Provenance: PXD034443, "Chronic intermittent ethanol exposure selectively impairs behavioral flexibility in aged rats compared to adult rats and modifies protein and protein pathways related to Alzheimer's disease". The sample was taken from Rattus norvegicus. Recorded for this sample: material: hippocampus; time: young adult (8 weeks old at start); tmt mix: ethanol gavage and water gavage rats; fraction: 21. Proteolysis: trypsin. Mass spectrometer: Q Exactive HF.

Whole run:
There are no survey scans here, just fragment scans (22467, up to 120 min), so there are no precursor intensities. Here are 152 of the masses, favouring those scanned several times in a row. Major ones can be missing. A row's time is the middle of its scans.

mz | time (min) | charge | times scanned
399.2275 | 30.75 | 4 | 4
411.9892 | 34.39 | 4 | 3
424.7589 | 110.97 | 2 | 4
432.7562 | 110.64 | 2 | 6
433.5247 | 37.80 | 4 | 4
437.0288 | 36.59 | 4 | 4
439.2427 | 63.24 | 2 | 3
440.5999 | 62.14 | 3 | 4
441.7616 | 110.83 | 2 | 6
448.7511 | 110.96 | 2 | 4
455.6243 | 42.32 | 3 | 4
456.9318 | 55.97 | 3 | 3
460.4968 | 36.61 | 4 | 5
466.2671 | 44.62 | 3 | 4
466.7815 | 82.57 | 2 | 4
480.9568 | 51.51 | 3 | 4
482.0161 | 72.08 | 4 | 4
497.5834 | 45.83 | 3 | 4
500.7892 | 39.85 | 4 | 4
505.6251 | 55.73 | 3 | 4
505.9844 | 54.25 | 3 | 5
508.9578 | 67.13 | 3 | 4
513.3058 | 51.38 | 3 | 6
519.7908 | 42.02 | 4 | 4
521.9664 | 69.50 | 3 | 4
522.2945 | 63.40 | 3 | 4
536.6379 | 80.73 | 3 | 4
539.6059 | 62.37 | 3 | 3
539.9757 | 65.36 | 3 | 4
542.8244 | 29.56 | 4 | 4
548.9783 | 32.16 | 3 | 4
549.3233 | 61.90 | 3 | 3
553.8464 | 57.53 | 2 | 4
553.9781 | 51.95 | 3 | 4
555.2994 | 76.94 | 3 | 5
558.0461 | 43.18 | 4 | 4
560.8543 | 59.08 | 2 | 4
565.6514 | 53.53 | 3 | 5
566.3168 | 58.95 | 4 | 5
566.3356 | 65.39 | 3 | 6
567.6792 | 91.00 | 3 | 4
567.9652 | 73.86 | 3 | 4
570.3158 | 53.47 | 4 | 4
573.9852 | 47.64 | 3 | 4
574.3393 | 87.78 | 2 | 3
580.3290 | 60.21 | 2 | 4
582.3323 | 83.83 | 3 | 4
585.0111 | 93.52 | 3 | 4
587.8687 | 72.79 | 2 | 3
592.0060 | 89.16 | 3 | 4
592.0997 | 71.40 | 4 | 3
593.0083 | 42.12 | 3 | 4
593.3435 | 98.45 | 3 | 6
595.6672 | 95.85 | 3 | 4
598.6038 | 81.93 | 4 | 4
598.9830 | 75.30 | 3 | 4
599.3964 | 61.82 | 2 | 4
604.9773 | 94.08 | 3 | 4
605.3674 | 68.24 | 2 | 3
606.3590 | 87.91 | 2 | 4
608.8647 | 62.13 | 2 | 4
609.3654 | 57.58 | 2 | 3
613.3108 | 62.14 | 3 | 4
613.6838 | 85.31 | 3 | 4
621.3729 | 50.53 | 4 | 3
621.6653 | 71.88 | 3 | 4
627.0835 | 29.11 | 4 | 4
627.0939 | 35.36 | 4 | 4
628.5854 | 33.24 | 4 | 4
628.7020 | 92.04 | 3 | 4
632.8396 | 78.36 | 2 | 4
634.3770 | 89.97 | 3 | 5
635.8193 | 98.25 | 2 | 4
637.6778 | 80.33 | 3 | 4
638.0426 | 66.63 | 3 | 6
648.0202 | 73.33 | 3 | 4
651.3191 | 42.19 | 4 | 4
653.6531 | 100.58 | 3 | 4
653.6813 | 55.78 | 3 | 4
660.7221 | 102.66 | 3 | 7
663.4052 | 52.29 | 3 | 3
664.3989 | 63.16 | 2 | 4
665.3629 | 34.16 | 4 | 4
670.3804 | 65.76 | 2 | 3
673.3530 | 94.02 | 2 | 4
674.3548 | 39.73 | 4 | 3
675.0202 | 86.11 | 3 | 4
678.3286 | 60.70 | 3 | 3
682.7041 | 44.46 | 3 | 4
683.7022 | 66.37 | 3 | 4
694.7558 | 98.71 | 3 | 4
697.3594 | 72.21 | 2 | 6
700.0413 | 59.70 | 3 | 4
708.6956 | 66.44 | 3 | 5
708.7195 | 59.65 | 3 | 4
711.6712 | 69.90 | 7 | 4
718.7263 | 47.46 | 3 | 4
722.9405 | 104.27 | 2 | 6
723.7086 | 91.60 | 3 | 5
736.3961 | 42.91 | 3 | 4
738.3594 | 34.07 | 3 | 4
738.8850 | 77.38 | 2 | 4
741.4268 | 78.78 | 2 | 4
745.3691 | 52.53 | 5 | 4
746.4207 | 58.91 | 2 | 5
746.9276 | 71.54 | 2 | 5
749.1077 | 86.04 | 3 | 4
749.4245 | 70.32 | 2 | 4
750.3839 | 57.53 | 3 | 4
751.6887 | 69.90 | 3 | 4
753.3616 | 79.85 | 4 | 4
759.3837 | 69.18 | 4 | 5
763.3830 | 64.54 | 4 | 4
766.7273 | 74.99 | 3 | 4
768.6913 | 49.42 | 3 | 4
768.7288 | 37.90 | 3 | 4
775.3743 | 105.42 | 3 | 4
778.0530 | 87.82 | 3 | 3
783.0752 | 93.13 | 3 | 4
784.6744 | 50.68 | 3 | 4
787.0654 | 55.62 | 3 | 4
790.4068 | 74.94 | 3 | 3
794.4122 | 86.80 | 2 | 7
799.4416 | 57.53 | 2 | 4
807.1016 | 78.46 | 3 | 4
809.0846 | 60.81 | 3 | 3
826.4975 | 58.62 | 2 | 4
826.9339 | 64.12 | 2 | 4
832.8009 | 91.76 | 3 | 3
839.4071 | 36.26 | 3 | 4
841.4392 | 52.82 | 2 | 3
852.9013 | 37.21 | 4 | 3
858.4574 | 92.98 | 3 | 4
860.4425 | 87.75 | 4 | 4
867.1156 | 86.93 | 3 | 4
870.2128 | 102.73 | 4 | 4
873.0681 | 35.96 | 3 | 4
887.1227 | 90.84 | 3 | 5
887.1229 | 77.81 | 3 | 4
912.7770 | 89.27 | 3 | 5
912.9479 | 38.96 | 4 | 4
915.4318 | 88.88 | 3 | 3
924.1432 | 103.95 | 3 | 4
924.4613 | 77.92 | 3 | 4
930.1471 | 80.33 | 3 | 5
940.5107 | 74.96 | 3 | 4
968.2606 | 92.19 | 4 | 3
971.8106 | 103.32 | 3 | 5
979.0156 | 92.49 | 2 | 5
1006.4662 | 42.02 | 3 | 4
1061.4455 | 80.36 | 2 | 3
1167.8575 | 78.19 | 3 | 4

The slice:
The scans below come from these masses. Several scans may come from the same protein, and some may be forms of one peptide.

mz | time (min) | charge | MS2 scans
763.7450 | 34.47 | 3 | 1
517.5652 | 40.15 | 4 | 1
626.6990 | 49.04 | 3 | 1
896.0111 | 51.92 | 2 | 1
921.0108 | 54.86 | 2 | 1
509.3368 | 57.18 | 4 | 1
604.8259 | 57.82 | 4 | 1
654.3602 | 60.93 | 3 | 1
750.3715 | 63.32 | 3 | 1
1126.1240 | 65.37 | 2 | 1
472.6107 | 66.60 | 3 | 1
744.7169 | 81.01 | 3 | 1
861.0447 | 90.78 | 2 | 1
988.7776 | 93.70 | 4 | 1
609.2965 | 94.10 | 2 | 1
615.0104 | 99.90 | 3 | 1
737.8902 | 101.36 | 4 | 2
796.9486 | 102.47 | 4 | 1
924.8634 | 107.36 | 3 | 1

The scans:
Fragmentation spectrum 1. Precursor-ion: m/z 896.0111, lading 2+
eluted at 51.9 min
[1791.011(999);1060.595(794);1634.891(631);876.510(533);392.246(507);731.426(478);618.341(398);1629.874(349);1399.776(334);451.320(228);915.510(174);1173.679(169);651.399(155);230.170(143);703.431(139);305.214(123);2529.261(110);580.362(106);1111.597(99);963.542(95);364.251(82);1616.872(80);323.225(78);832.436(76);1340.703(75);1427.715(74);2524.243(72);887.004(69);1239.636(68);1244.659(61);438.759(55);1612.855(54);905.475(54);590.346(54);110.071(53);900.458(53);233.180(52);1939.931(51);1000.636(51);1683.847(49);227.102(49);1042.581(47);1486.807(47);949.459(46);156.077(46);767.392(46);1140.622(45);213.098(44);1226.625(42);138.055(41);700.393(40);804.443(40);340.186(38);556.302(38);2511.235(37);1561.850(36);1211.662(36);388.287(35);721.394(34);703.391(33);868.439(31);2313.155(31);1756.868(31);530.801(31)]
Possible identities:
#1 (+304.21)-SPELPSPQAEK(+304.21) (confident, 99%)
Protein: Mitochondrial disaggregase (Clpb, Q9WTT2)
Fragment ions:
m/z 227.10: int. PE
m/z 305.21: intact tag
m/z 340.19: int. PEL
m/z 364.25: a1+
m/z 392.25: b1+
m/z 438.76: y5++
m/z 451.32: y1+
m/z 530.80: y7++
m/z 580.36: y2+
m/z 590.35: a3+
m/z 618.34: b3+
m/z 651.40: y3+
m/z 700.39: y10++
m/z 703.43: a4+
m/z 731.43: b4+
m/z 876.51: y5+
m/z 887.00: prec-H2O++
m/z 915.51: b6+
m/z 963.54: y6+
m/z 1042.58: y7-H2O+
m/z 1060.60: y7+
m/z 1140.62: b8+
m/z 1173.68: y8+
m/z 1211.66: b9+
m/z 1340.70: b10+
m/z 1399.78: y10+
m/z 1791.01: prec+

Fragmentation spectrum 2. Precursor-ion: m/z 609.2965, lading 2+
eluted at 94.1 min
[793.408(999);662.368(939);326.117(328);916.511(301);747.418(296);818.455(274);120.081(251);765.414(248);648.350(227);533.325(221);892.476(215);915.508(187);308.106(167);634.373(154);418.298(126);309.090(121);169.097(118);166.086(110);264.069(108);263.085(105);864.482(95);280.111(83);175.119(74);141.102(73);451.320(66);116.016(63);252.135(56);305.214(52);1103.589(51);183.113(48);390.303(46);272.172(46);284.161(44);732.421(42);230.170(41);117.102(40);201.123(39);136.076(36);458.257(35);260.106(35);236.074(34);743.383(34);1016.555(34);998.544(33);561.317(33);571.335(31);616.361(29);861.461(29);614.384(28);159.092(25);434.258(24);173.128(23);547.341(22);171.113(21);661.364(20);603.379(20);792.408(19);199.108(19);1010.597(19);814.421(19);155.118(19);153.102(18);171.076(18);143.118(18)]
Possible identities:
#1 (+304.21)-IDEMVC(+57.02)F (confident, 99%)
Protein: ATPase family AAA domain-containing protein 3A (Atad3a, Q3KRE0)
Fragment ions:
m/z 120.08: F immonium
m/z 166.09: y1+
m/z 260.11: int. VC(+57.02)
m/z 305.21: intact tag
m/z 308.11: y2-H2O+
m/z 326.12: y2+
m/z 390.30: a1+
m/z 418.30: b1+
m/z 533.33: b2+
m/z 634.37: a3+
m/z 662.37: b3+
m/z 765.41: a4+
m/z 793.41: b4+
m/z 864.48: a5+
m/z 892.48: b5+

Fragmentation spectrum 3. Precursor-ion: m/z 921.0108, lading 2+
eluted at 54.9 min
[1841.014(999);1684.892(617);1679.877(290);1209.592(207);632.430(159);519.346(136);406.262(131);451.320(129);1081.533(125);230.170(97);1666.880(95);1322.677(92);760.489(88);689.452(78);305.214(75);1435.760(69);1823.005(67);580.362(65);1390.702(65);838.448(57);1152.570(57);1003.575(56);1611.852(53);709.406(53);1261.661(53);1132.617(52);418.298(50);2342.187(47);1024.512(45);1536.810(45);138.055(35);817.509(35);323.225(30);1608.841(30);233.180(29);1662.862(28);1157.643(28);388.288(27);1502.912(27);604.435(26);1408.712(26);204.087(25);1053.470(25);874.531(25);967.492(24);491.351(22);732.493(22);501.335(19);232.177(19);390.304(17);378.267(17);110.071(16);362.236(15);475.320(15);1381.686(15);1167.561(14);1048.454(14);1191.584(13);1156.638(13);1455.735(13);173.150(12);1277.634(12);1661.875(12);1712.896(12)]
Possible identities:
#1 (+304.21)-TLLGAGGEEEEK(+304.21) (confident, 99%)
Protein: Plasma membrane calcium-transporting ATPase 1 (Atp2b1, P11505) (or a close relative)
Fragment ions:
m/z 305.21: intact tag
m/z 378.27: a1+
m/z 406.26: b1+
m/z 451.32: y1+
m/z 491.35: a2+
m/z 501.34: b2-H2O+
m/z 519.35: b2+
m/z 580.36: y2+
m/z 604.44: a3+
m/z 632.43: b3+
m/z 689.45: b4+
m/z 709.41: y3+
m/z 732.49: a5+
m/z 760.49: b5+
m/z 817.51: b6+
m/z 838.45: y4+
m/z 874.53: b7+
m/z 967.49: y5+
m/z 1003.58: b8+
m/z 1024.51: y6+
m/z 1081.53: y7+
m/z 1132.62: b9+
m/z 1152.57: y8+
m/z 1191.58: y9-H2O+
m/z 1209.59: y9+
m/z 1261.66: b10+
m/z 1322.68: y10+
m/z 1390.70: b11+
m/z 1435.76: y11+
m/z 1841.01: prec+

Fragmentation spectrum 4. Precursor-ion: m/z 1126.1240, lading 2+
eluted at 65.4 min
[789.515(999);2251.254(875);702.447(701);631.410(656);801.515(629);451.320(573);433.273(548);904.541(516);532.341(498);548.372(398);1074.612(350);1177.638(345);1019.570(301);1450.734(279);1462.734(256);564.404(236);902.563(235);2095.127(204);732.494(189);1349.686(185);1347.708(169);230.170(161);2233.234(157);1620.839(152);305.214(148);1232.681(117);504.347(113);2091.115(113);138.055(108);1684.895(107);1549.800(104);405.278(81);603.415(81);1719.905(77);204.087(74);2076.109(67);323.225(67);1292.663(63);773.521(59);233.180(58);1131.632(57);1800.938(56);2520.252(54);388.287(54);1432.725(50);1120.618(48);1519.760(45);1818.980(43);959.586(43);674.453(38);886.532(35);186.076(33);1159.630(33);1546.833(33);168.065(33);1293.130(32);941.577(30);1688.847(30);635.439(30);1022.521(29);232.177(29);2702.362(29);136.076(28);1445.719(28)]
Possible identities:
#1 (+304.21)-QVVAVTGDGTN(+0.98)DGPALK(+304.21) (confident, 99%)
Protein: Plasma membrane calcium-transporting ATPase 1 (Atp2b1, P11505) (or a close relative)
Fragment ions:
m/z 305.21: intact tag
m/z 405.28: a1+
m/z 433.27: b1+
m/z 451.32: y1+
m/z 504.35: a2+
m/z 532.34: b2+
m/z 564.40: y2+
m/z 603.42: a3+
m/z 631.41: b3+
m/z 635.44: y3+
m/z 674.45: a4+
m/z 702.45: b4+
m/z 732.49: y4+
m/z 773.52: a5+
m/z 789.52: y5+
m/z 801.52: b5+
m/z 886.53: y6-H2O+
m/z 902.56: b6+
m/z 904.54: y6+
m/z 941.58: b7-H2O+
m/z 959.59: b7+
m/z 1019.57: y7+
m/z 1074.61: b8+
m/z 1120.62: y8+
m/z 1131.63: b9+
m/z 1159.63: y9-H2O+
m/z 1177.64: y9+
m/z 1232.68: b10+
m/z 1292.66: y10+
m/z 1347.71: b11+
m/z 1349.69: y11+
m/z 1432.73: y12-H2O+
m/z 1445.72: b12-NH3+
m/z 1450.73: y12+
m/z 1462.73: b12+
m/z 1519.76: b13+
m/z 1549.80: y13+
m/z 1620.84: y14+
m/z 1719.91: y15+
m/z 1800.94: b16+
m/z 1818.98: y16+
m/z 2251.25: prec+

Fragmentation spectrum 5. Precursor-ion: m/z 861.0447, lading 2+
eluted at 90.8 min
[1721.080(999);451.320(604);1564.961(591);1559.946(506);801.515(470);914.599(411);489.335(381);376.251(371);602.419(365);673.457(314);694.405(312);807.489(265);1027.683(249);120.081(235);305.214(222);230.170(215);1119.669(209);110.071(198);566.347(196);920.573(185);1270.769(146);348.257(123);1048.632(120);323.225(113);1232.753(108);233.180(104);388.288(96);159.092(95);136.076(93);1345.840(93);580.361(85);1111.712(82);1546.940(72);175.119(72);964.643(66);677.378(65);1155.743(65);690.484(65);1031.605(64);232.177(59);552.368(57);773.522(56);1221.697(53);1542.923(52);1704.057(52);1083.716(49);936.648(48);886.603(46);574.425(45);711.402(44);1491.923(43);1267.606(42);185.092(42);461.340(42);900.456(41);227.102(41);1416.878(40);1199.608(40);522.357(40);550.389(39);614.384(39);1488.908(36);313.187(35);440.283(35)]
Possible identities:
#1 (+304.21)-ALLAQLIQDK(+304.21) (confident, 99%)
Protein: Syntaxin-binding protein 1 (Stxbp1, P61765)
Fragment ions:
m/z 305.21: intact tag
m/z 313.19: int. LAQ
m/z 348.26: a1+
m/z 376.25: b1+
m/z 451.32: y1+
m/z 461.34: a2+
m/z 489.34: b2+
m/z 566.35: y2+
m/z 574.43: a3+
m/z 602.42: b3+
m/z 673.46: b4+
m/z 677.38: y3-NH3+
m/z 694.41: y3+
m/z 773.52: a5+
m/z 801.52: b5+
m/z 807.49: y4+
m/z 886.60: a6+
m/z 914.60: b6+
m/z 920.57: y5+
m/z 1027.68: b7+
m/z 1031.61: y6-NH3+
m/z 1048.63: y6+
m/z 1119.67: y7+
m/z 1155.74: b8+
m/z 1232.75: y8+
m/z 1270.77: b9+
m/z 1345.84: y9+
m/z 1721.08: prec+

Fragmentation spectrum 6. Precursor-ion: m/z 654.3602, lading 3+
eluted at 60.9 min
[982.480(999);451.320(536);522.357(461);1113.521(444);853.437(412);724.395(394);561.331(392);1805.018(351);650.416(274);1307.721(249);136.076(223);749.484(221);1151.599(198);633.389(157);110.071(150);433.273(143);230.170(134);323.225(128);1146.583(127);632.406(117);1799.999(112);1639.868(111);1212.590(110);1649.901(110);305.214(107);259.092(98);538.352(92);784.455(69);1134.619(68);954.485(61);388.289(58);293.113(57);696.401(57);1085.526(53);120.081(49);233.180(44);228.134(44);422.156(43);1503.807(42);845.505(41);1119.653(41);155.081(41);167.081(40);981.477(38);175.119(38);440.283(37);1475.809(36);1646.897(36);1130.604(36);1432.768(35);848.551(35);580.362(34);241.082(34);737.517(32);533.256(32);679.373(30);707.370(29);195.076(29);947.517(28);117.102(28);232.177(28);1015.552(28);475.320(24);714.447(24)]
Possible identities:
#1 (+304.21)-QQYEEMVVQAK(+304.21) (confident, 99%)
Protein: TBC1 domain family member 14 (Tbc1d14, Q5CD77)
Fragment ions:
m/z 136.08: Y immonium
m/z 228.13: int. VQ
m/z 241.08: int. EE-H2O
m/z 259.09: int. EE
m/z 293.11: int. YE
m/z 305.21: intact tag
m/z 422.16: int. YEE
m/z 433.27: b1+
m/z 451.32: y1+
m/z 522.36: y2+
m/z 561.33: b2+
m/z 632.41: y3-H2O+
m/z 633.39: y3-NH3+
m/z 650.42: y3+
m/z 696.40: a3+
m/z 707.37: b3-NH3+
m/z 724.40: b3+
m/z 749.48: y4+
m/z 848.55: y5+
m/z 853.44: b4+
m/z 954.49: a5+
m/z 982.48: b5+
m/z 1085.53: a6+
m/z 1113.52: b6+
m/z 1212.59: b7+

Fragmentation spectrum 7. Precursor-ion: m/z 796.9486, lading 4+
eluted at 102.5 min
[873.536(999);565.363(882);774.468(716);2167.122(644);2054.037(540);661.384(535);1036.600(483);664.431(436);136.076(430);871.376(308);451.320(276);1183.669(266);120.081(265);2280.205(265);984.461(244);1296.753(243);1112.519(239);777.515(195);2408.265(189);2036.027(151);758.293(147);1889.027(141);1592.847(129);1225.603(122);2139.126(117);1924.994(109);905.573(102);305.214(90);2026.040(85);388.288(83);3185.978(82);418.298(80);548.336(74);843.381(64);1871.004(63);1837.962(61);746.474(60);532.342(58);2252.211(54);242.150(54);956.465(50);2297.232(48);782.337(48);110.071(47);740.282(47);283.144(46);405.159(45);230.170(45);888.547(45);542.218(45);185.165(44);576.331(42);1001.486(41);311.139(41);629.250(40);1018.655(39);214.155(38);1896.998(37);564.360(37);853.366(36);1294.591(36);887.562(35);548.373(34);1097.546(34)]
Possible identities:
#1 (+304.21)-INEIVYFLPFC(+57.02)HSELIQLVNK(+304.21) (confident, 99%)
Protein: Mitochondrial disaggregase (Clpb, Q9WTT2)
Fragment ions:
m/z 110.07: H immonium
m/z 120.08: F immonium
m/z 136.08: Y immonium
m/z 214.16: int. IQ-CO
m/z 242.15: int. IQ
m/z 283.14: int. YF-CO
m/z 305.21: intact tag
m/z 311.14: int. YF
m/z 405.16: int. PFC(+57.02)
m/z 418.30: b1+
m/z 451.32: y1+
m/z 532.34: b2+
m/z 542.22: int. PFC(+57.02)H
m/z 548.34: y2-NH3+
m/z 565.36: y2+
m/z 629.25: int. PFC(+57.02)HS
m/z 661.38: b3+
m/z 664.43: y3+
m/z 746.47: a4+
m/z 758.29: int. PFC(+57.02)HSE
m/z 774.47: b4+
m/z 777.52: y4+
m/z 873.54: b5+
m/z 888.55: y5-NH3+
m/z 905.57: y5+
m/z 1018.66: y6+
m/z 1036.60: b6+
m/z 1183.67: b7+
m/z 1296.75: b8+
m/z 1837.96: b12+
m/z 1871.00: y13-H2O+
m/z 1889.03: y13+
m/z 1897.00: a13+
m/z 1924.99: b13+
m/z 2026.04: a14+
m/z 2036.03: b14-H2O+
m/z 2054.04: b14+
m/z 2139.13: a15+
m/z 2167.12: b15+
m/z 2252.21: a16+
m/z 2280.21: b16+
m/z 2408.27: b17+

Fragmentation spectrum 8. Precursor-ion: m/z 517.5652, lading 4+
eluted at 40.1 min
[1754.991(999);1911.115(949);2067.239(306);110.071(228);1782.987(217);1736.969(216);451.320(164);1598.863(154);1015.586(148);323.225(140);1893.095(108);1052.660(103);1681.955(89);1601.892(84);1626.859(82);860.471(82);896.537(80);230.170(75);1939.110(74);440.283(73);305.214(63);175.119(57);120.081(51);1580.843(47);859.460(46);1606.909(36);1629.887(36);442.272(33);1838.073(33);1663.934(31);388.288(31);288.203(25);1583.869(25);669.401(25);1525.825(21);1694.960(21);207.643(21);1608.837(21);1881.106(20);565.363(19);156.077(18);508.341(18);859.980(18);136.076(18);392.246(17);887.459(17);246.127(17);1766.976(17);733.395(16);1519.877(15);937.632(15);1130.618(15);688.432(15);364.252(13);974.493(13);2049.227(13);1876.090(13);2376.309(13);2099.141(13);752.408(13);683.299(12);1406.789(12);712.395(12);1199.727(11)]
Possible identities:
#1 (+304.21)-SLK(+304.21)DFSSSK(+304.21)R (fairly confident, 90%)
Protein: Syntaxin-binding protein 1 (Stxbp1, P61765)
Fragment ions:
m/z 120.08: F immonium
m/z 175.12: y1+
m/z 305.21: intact tag
m/z 364.25: a1+
m/z 392.25: b1+
m/z 937.63: b3+
m/z 1015.59: y6+
m/z 1052.66: b4+
m/z 1130.62: y7+
m/z 1199.73: b5+
m/z 1876.09: b9-NH3+
m/z 2067.24: prec+

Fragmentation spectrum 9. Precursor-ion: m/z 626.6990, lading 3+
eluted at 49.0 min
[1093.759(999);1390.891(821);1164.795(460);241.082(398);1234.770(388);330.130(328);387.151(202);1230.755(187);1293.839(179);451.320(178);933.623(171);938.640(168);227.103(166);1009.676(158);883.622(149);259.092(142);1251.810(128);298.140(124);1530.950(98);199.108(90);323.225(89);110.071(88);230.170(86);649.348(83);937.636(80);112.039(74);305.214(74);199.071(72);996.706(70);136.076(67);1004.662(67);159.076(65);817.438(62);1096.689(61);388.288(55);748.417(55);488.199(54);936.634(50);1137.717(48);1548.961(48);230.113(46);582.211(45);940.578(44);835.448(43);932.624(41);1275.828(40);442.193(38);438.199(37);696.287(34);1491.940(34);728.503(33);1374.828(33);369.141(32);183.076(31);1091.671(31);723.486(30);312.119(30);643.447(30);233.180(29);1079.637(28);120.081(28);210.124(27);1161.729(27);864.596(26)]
Possible identities:
#1 (+42.01)-SEAGTPEAPIK(+304.21)K(+304.21) (confident, 99%)
Protein: Musculoskeletal embryonic nuclear protein 1 (Mustn1, Q80XX4)
Fragment ions:
m/z 159.08: int. GT
m/z 199.11: int. TP
m/z 227.10: int. PE
m/z 230.11: int. AGT
m/z 241.08: b2-H2O+
m/z 259.09: b2+
m/z 298.14: int. PEA
m/z 305.21: intact tag
m/z 312.12: b3-H2O+
m/z 330.13: b3+
m/z 369.14: b4-H2O+
m/z 387.15: b4+
m/z 451.32: y1+
m/z 488.20: b5+
m/z 643.45: int. PIK(+304.21)
m/z 696.29: b7-H2O+
m/z 883.62: y2+
m/z 940.58: int. PEAPIK(+304.21)
m/z 996.71: y3+
m/z 1093.76: y4+
m/z 1164.80: y5+
m/z 1275.83: y6-H2O+
m/z 1293.84: y6+
m/z 1390.89: y7+
m/z 1491.94: y8+
m/z 1530.95: y9-H2O+
m/z 1548.96: y9+

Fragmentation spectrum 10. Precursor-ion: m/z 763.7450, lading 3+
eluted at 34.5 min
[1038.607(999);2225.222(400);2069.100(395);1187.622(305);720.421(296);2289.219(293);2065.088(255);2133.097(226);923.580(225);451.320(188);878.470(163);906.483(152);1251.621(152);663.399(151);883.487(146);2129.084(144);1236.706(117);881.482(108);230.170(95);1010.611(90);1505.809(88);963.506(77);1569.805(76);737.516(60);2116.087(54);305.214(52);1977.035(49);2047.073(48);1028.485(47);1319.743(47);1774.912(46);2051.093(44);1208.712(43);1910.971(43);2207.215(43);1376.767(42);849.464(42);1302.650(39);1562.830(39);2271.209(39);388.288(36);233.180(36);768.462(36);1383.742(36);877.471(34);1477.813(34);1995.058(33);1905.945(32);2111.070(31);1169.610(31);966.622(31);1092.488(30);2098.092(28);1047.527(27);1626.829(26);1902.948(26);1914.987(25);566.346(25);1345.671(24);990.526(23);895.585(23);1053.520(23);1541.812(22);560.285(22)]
Possible identities:
#1 (+304.21)-K(+304.21)ADDPTM(+15.99)GEGPDK(+304.21) (confident, 99%)
Protein: Syntaxin-binding protein 1 (Stxbp1, P61765)
Fragment ions:
m/z 305.21: intact tag
m/z 451.32: y1+
m/z 566.35: y2+
m/z 663.40: y3+
m/z 720.42: y4+
m/z 737.52: b1+
m/z 849.46: y5+
m/z 895.59: a3+
m/z 906.48: y6+
m/z 923.58: b3+
m/z 1010.61: a4+
m/z 1038.61: b4+
m/z 1053.52: y7+
m/z 1187.62: y9-CH4SO+
m/z 1208.71: a6+
m/z 1236.71: b6+
m/z 1251.62: y9+
m/z 1302.65: y10-CH4SO+
m/z 1319.74: b7-CH4SO+
m/z 1376.77: b8-CH4SO+
m/z 1383.74: b7+
m/z 1505.81: b9-CH4SO+
m/z 1541.81: a9+
m/z 1562.83: b10-CH4SO+
m/z 1569.81: b9+
m/z 1626.83: b10+
m/z 1774.91: b12-CH4SO+
m/z 2289.22: prec+

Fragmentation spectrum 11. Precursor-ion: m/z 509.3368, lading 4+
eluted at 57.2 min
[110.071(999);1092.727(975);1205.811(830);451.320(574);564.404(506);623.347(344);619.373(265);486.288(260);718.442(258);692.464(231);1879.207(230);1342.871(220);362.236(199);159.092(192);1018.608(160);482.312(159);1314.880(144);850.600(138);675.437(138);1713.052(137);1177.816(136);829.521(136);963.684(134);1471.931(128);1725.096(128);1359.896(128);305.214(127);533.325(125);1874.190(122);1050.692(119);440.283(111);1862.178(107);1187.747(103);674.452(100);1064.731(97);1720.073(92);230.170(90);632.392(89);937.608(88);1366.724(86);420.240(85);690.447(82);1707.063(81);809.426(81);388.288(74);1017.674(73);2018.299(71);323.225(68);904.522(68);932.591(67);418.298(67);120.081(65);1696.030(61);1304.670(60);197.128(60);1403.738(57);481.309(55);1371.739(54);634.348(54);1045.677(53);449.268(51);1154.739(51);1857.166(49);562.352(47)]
Possible identities:
#1 (+304.21)-IK(+304.21)LELHQLK(+304.21) (confident, 99%)
Protein: Mitochondrial calcium uniporter regulator 1 (Mcur1, A0ABK0M9Y2)
Fragment ions:
m/z 110.07: H immonium
m/z 305.21: intact tag
m/z 418.30: b1+
m/z 451.32: y1+
m/z 564.40: y2+
m/z 674.45: y3-H2O+
m/z 675.44: y3-NH3+
m/z 692.46: y3+
m/z 829.52: y4+
m/z 850.60: b2+
m/z 963.68: b3+
m/z 1064.73: a4+
m/z 1092.73: b4+
m/z 1177.82: a5+
m/z 1205.81: b5+
m/z 1314.88: a6+
m/z 1342.87: b6+

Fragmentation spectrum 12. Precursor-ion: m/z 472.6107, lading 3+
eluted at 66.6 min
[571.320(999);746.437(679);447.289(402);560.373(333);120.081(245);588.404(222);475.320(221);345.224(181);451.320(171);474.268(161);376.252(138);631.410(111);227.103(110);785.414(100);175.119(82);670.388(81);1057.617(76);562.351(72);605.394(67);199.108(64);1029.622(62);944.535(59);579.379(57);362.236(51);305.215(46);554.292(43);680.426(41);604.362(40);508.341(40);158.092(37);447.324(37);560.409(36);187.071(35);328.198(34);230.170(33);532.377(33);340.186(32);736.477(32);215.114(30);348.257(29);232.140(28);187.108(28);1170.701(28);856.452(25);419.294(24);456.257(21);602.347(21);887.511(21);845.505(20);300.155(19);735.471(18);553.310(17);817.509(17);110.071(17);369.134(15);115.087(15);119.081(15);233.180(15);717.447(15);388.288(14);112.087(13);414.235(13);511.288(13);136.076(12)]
Possible identities:
#1 (+304.21)-AALADVPELGR (confident, 99%)
Protein: 1,4-alpha-glucan branching enzyme (Gbe1, A0A0G2JTB2)
Fragment ions:
m/z 112.09: R-NH3 immonium
m/z 158.09: y1-NH3+
m/z 175.12: y1+
m/z 187.07: int. AD
m/z 199.11: int. PE-CO
m/z 215.11: y2-NH3+
m/z 227.10: int. PE
m/z 232.14: y2+
m/z 300.16: int. LAD
m/z 305.22: intact tag
m/z 328.20: y3-NH3+
m/z 340.19: int. PEL
m/z 345.22: y3+
m/z 348.26: a1+
m/z 376.25: b1+
m/z 419.29: a2+
m/z 447.29: b2+
m/z 456.26: y4-H2O+
m/z 474.27: y4+
m/z 532.38: a3+
m/z 553.31: y5-H2O+
m/z 554.29: y5-NH3+
m/z 560.37: b3+
m/z 571.32: y5+
m/z 631.41: b4+
m/z 670.39: y6+
m/z 746.44: b5+
m/z 785.41: y7+
m/z 817.51: a6+
m/z 845.51: b6+
m/z 856.45: y8+

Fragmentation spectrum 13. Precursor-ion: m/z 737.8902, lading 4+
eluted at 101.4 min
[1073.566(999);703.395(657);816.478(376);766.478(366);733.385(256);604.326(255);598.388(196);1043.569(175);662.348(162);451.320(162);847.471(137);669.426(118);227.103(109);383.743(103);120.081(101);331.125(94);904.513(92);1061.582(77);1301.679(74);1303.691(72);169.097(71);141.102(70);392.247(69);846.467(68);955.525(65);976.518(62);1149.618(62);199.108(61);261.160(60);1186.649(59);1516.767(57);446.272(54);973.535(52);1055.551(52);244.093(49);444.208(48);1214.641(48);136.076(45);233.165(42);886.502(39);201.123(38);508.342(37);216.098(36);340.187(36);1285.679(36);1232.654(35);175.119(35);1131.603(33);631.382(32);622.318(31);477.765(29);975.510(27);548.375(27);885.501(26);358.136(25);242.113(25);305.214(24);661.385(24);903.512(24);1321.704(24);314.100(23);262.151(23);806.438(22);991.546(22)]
Possible identities:
#1 (+304.21)-SPDVISSASTALSQDIPEIASEALSR (confident, 99%)
Protein: Enhancer of mRNA-decapping protein 4 (Edc4, Q3ZAV8)
Fragment ions:
m/z 175.12: y1+
m/z 262.15: y2+
m/z 305.21: intact tag
m/z 331.13: int. SQD
m/z 340.19: int. IPE
m/z 392.25: b1+
m/z 444.21: int. LSQD
m/z 446.27: y4+
m/z 604.33: b3+
m/z 662.35: y6+
m/z 703.40: b4+
m/z 733.39: y7+
m/z 816.48: b5+
m/z 846.47: y8+
m/z 885.50: b6-H2O+
m/z 903.51: b6+
m/z 975.51: y9+
m/z 1043.57: b8-H2O+
m/z 1061.58: b8+

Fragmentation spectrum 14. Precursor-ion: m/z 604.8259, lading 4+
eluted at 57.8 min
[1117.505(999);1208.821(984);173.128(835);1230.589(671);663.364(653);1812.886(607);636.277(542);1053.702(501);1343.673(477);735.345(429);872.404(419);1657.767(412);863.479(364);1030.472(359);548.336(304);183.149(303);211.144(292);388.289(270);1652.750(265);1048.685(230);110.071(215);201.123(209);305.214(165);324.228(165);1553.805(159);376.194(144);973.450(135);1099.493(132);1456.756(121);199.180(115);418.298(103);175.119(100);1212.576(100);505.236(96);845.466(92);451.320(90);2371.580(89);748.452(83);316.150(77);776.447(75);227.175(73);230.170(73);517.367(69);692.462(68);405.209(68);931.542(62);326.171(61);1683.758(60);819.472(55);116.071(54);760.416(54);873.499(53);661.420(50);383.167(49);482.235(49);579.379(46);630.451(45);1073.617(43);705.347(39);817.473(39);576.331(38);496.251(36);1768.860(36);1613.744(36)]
Possible identities:
#1 SLDK(+304.21)DPLLLSGTHVMEGSGR (confident, 99%)
Protein: Plasma membrane calcium-transporting ATPase 1 (Atp2b1, P11505)
Fragment ions:
m/z 110.07: H immonium
m/z 173.13: a2+
m/z 175.12: y1+
m/z 183.15: int. PL-CO
m/z 199.18: int. LL-CO
m/z 201.12: b2+
m/z 211.14: int. PL
m/z 227.18: int. LL
m/z 305.21: intact tag
m/z 316.15: b3+
m/z 324.23: int. PLL
m/z 326.17: int. DPL
m/z 376.19: y4+
m/z 383.17: int. SGTH
m/z 505.24: y5+
m/z 548.34: int. DK(+304.21)
m/z 636.28: y6+
m/z 661.42: int. LDK(+304.21)
m/z 663.36: int. DK(+304.21)D
m/z 735.35: y7+
m/z 748.45: b4+
m/z 760.42: int. DK(+304.21)DP
m/z 776.45: int. LDK(+304.21)D
m/z 845.47: b5-H2O+
m/z 863.48: b5+
m/z 872.40: y8+
m/z 973.45: y9+
m/z 1030.47: y10+
m/z 1073.62: b7+
m/z 1099.49: y11-H2O+
m/z 1117.51: y11+
m/z 1212.58: y12-H2O+
m/z 1230.59: y12+
m/z 1343.67: y13+
m/z 1456.76: y14+
m/z 1553.81: y15+

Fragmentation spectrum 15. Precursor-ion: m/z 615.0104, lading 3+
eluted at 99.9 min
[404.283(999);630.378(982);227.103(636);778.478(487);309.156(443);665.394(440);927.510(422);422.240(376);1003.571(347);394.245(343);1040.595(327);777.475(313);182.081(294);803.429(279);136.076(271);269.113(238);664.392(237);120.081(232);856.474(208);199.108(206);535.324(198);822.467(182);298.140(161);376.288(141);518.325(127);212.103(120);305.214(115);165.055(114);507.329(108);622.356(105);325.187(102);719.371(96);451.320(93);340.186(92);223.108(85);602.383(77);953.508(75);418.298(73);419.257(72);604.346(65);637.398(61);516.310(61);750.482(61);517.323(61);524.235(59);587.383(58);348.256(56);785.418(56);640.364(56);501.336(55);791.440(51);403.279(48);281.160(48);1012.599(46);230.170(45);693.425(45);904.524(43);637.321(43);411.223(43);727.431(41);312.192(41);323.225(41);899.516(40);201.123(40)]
Possible identities:
#1 (+304.21)-VPEPEAIPPNILSY (confident, 99%)
Protein: Plasma membrane calcium-transporting ATPase 1 (Atp2b1, P11505)
Fragment ions:
m/z 136.08: Y immonium
m/z 182.08: y1+
m/z 269.11: y2+
m/z 298.14: int. PEA
m/z 305.21: intact tag
m/z 309.16: int. PPN
m/z 325.19: int. PNI
m/z 376.29: a1+
m/z 404.28: b1+
m/z 411.22: int. PEAI
m/z 422.24: int. IPPN
m/z 501.34: b2+
m/z 524.24: int. PEPEA
m/z 535.32: int. PPNIL
m/z 602.38: a3+
m/z 622.36: int. PPNILS
m/z 630.38: b3+
m/z 637.32: int. PEPEAI
m/z 727.43: b4+
m/z 785.42: y7-H2O+
m/z 803.43: y7+
m/z 856.47: b5+
m/z 899.52: a6+
m/z 927.51: b6+
m/z 1012.60: a7+
m/z 1040.60: b7+

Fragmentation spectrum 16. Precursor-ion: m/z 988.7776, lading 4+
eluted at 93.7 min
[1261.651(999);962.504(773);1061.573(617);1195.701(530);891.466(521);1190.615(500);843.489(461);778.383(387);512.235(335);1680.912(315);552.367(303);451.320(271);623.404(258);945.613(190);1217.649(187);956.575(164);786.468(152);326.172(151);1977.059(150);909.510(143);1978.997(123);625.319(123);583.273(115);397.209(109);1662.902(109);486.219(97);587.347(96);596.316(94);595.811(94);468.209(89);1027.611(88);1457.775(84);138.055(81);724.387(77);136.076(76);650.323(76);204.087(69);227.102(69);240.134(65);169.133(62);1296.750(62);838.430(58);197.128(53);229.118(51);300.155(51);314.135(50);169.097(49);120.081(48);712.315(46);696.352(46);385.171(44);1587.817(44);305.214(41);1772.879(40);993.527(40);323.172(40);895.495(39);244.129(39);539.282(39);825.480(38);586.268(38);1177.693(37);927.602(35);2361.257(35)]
Possible identities:
#1 (+304.21)-C(+57.02)GQQLAVEAPVEADLVSTVPESATPAALGYATK(+304.21) (confident, 99%)
Protein: Amidophosphoribosyltransferase (Ppat, P35433)
Fragment ions:
m/z 136.08: Y immonium
m/z 169.10: int. AP
m/z 169.13: int. PV-CO
m/z 197.13: int. PV
m/z 227.10: int. PE
m/z 229.12: int. VE
m/z 240.13: int. PAA
m/z 300.16: int. AVE
m/z 305.21: intact tag
m/z 314.14: int. PES
m/z 326.17: int. PVE
m/z 385.17: int. PESA
m/z 397.21: int. VEAP
m/z 451.32: y1+
m/z 486.22: int. PESAT
m/z 512.24: int. PVEAD
m/z 552.37: y2+
m/z 583.27: int. PESATP
m/z 623.40: y3+
m/z 625.32: int. PVEADL
m/z 650.32: b3+
m/z 778.38: b4+
m/z 786.47: y4+
m/z 825.48: y5-H2O+
m/z 843.49: y5+
m/z 891.47: b5+
m/z 956.58: y6+
m/z 962.50: b6+
m/z 1027.61: y7+
m/z 1061.57: b7+
m/z 1177.69: y9-H2O+
m/z 1190.62: b8+
m/z 1195.70: y9+
m/z 1261.65: b9+
m/z 1296.75: y10+
m/z 1457.78: b11+
m/z 1662.90: y14-H2O+
m/z 1680.91: y14+
m/z 1772.88: b14+

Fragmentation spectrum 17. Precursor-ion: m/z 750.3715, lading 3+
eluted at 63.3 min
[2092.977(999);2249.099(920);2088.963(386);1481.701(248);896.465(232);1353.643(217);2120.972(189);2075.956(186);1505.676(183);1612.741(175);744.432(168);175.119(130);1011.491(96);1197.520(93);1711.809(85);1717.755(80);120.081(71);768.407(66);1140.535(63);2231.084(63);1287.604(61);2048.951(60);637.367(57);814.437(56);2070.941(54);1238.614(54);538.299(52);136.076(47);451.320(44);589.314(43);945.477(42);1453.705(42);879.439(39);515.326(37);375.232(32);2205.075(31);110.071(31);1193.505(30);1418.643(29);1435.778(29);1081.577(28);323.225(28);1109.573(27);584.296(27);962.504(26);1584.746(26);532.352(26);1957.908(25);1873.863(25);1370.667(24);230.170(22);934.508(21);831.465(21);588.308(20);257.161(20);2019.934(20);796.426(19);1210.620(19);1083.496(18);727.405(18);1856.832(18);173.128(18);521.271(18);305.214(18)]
Possible identities:
#1 (+304.21)-ARPDSMFEDQMVYTVR (confident, 99%)
Protein: Amidophosphoribosyltransferase (Ppat, P35433)
Fragment ions:
m/z 120.08: F immonium
m/z 136.08: Y immonium
m/z 175.12: y1+
m/z 257.16: y2-NH3+
m/z 305.21: intact tag
m/z 375.23: y3+
m/z 515.33: b2-NH3+
m/z 521.27: y4-NH3+
m/z 532.35: b2+
m/z 538.30: y4+
m/z 637.37: y5+
m/z 727.41: b4-NH3+
m/z 744.43: b4+
m/z 768.41: y6+
m/z 814.44: b5-NH3+
m/z 831.47: b5+
m/z 879.44: y7-NH3+
m/z 896.47: y7+
m/z 934.51: a6+
m/z 945.48: b6-NH3+
m/z 962.50: b6+
m/z 1011.49: y8+
m/z 1081.58: a7+
m/z 1109.57: b7+
m/z 1140.54: y9+
m/z 1210.62: a8+
m/z 1238.61: b8+
m/z 1287.60: y10+
m/z 1353.64: b9+
m/z 1418.64: y11+
m/z 1453.71: a10+
m/z 1481.70: b10+
m/z 1505.68: y12+
m/z 1584.75: a11+
m/z 1612.74: b11+
m/z 1711.81: b12+
m/z 1717.76: y14+
m/z 1873.86: y15+
m/z 1957.91: b14-H2O+
m/z 2249.10: prec+

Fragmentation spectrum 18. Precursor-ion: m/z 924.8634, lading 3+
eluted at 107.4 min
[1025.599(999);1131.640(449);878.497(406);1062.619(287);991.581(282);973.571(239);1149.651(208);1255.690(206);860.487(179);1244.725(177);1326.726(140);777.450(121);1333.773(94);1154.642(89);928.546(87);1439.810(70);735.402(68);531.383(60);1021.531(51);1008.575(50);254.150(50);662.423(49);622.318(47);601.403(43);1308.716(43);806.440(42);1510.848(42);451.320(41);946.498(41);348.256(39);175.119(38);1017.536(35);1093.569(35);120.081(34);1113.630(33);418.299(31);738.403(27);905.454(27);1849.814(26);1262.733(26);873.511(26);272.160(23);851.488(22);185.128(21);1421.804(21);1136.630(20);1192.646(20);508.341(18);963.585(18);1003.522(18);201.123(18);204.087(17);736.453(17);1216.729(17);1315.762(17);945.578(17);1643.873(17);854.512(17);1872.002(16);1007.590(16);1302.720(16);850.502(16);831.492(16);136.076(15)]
Possible identities:
#1 (+304.21)-LIMDTLASLALATEPPTESLLLR (confident, 99%)
Protein: Plasma membrane calcium-transporting ATPase 1 (Atp2b1, P11505)
Fragment ions:
m/z 175.12: y1+
m/z 185.13: int. LA
m/z 201.12: int. SL
m/z 254.15: int. LAS-H2O
m/z 272.16: int. LAS
m/z 418.30: b1+
m/z 531.38: b2+
m/z 601.40: y5+
m/z 662.42: b3+
m/z 777.45: b4+
m/z 831.49: y7+
m/z 850.50: a5+
m/z 860.49: b5-H2O+
m/z 878.50: b5+
m/z 928.55: y8+
m/z 963.59: a6+
m/z 973.57: b6-H2O+
m/z 991.58: b6+
m/z 1007.59: y9-H2O+
m/z 1008.58: y9-NH3+
m/z 1025.60: y9+
m/z 1062.62: b7+
m/z 1131.64: b8-H2O+
m/z 1136.63: y10-H2O+
m/z 1149.65: b8+
m/z 1154.64: y10+
m/z 1244.73: b9-H2O+
m/z 1255.69: y11+
m/z 1262.73: b9+
m/z 1308.72: y12-H2O+
m/z 1315.76: b10-H2O+
m/z 1326.73: y12+
m/z 1333.77: b10+
m/z 1421.80: y13-H2O+
m/z 1439.81: y13+
m/z 1510.85: y14+

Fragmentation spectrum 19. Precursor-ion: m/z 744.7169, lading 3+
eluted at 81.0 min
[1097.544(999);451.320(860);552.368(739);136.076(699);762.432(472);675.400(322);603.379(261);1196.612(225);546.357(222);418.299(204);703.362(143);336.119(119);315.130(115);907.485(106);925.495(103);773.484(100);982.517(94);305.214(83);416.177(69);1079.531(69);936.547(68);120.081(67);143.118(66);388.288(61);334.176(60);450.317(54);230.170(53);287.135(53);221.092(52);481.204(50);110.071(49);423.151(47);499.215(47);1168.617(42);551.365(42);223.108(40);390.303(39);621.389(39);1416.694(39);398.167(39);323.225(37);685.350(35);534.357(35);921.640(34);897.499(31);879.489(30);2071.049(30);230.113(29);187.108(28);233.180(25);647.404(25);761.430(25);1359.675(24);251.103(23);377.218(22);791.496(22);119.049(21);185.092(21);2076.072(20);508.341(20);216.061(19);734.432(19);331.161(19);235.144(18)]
Possible identities:
#1 (+304.21)-IQESYGDVYGIC(+47.98)TK(+304.21) (fairly confident, 90%)
Protein: Plasma membrane calcium-transporting ATPase 1 (Atp2b1, P11505)
Fragment ions:
m/z 136.08: Y immonium
m/z 221.09: int. YG
m/z 223.11: int. SY-CO
m/z 251.10: int. SY
m/z 305.21: intact tag
m/z 334.18: int. YGI
m/z 336.12: int. YGD
m/z 390.30: a1+
m/z 418.30: b1+
m/z 423.15: int. SYGD
m/z 451.32: y1+
m/z 534.36: y2-H2O+
m/z 546.36: b2+
m/z 552.37: y2+
m/z 647.40: a3+
m/z 675.40: b3+
m/z 685.35: y3-H2O+
m/z 703.36: y3+
m/z 734.43: a4+
m/z 762.43: b4+
m/z 897.50: a5+
m/z 907.49: b5-H2O+
m/z 925.50: b5+
m/z 982.52: b6+
m/z 1079.53: b7-H2O+
m/z 1097.54: b7+
m/z 1168.62: a8+
m/z 1196.61: b8+
m/z 1359.68: b9+
m/z 1416.69: b10+

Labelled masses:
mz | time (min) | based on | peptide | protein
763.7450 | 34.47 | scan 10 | (+304.21)-K(+304.21)ADDPTM(+15.99)GEGPDK(+304.21) | Stxbp1
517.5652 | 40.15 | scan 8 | (+304.21)-SLK(+304.21)DFSSSK(+304.21)R | Stxbp1
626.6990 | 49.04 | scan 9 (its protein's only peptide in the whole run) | (+42.01)-SEAGTPEAPIK(+304.21)K(+304.21) | Mustn1 (rests on one peptide)
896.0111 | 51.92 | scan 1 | (+304.21)-SPELPSPQAEK(+304.21) | Clpb
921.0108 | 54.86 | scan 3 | (+304.21)-TLLGAGGEEEEK(+304.21) | Atp2b1 (or a close relative)
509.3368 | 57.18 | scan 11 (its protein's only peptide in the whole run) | (+304.21)-IK(+304.21)LELHQLK(+304.21) | Mcur1 (rests on one peptide)
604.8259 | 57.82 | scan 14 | SLDK(+304.21)DPLLLSGTHVMEGSGR | Atp2b1
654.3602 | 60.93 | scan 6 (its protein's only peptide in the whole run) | (+304.21)-QQYEEMVVQAK(+304.21) | Tbc1d14 (rests on one peptide)
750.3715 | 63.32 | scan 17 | (+304.21)-ARPDSMFEDQMVYTVR | Ppat
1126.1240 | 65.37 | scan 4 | (+304.21)-QVVAVTGDGTN(+0.98)DGPALK(+304.21) | Atp2b1 (or a close relative)
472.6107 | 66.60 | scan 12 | (+304.21)-AALADVPELGR | Gbe1
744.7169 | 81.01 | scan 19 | (+304.21)-IQESYGDVYGIC(+47.98)TK(+304.21) | Atp2b1
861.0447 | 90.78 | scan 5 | (+304.21)-ALLAQLIQDK(+304.21) | Stxbp1
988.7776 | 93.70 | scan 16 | (+304.21)-C(+57.02)GQQLAVEAPVEADLVSTVPESATPAALGYATK(+304.21) | Ppat
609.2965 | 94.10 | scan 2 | (+304.21)-IDEMVC(+57.02)F | Atad3a
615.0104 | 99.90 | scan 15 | (+304.21)-VPEPEAIPPNILSY | Atp2b1
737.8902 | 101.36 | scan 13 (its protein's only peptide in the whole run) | (+304.21)-SPDVISSASTALSQDIPEIASEALSR | Edc4 (rests on one peptide)
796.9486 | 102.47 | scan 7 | (+304.21)-INEIVYFLPFC(+57.02)HSELIQLVNK(+304.21) | Clpb
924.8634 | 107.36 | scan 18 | (+304.21)-LIMDTLASLALATEPPTESLLLR | Atp2b1

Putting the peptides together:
- Scans 1 and 7: 2 peptides of Mitochondrial disaggregase (Clpb, Q9WTT2). These scans cover residues 532-552 and 633-643 of its 677 residues.
- Scans 3, 4, 14, 15, 18 and 19: 6 peptides of Plasma membrane calcium-transporting ATPase 1 (Atp2b1, P11505). These scans cover residues 49-62, 253-272, 289-300, 500-513, 790-806 and 892-914 of its 1220 residues. 2 of the peptides could also come from a close relative.
- Scans 5, 8 and 10: 3 peptides of Syntaxin-binding protein 1 (Stxbp1, P61765). These scans cover residues 199-208, 213-225 and 306-315 of its 594 residues.
- Scans 16 and 17: 2 peptides of Amidophosphoribosyltransferase (Ppat, P35433). These scans cover residues 288-303 and 306-338 of its 517 residues.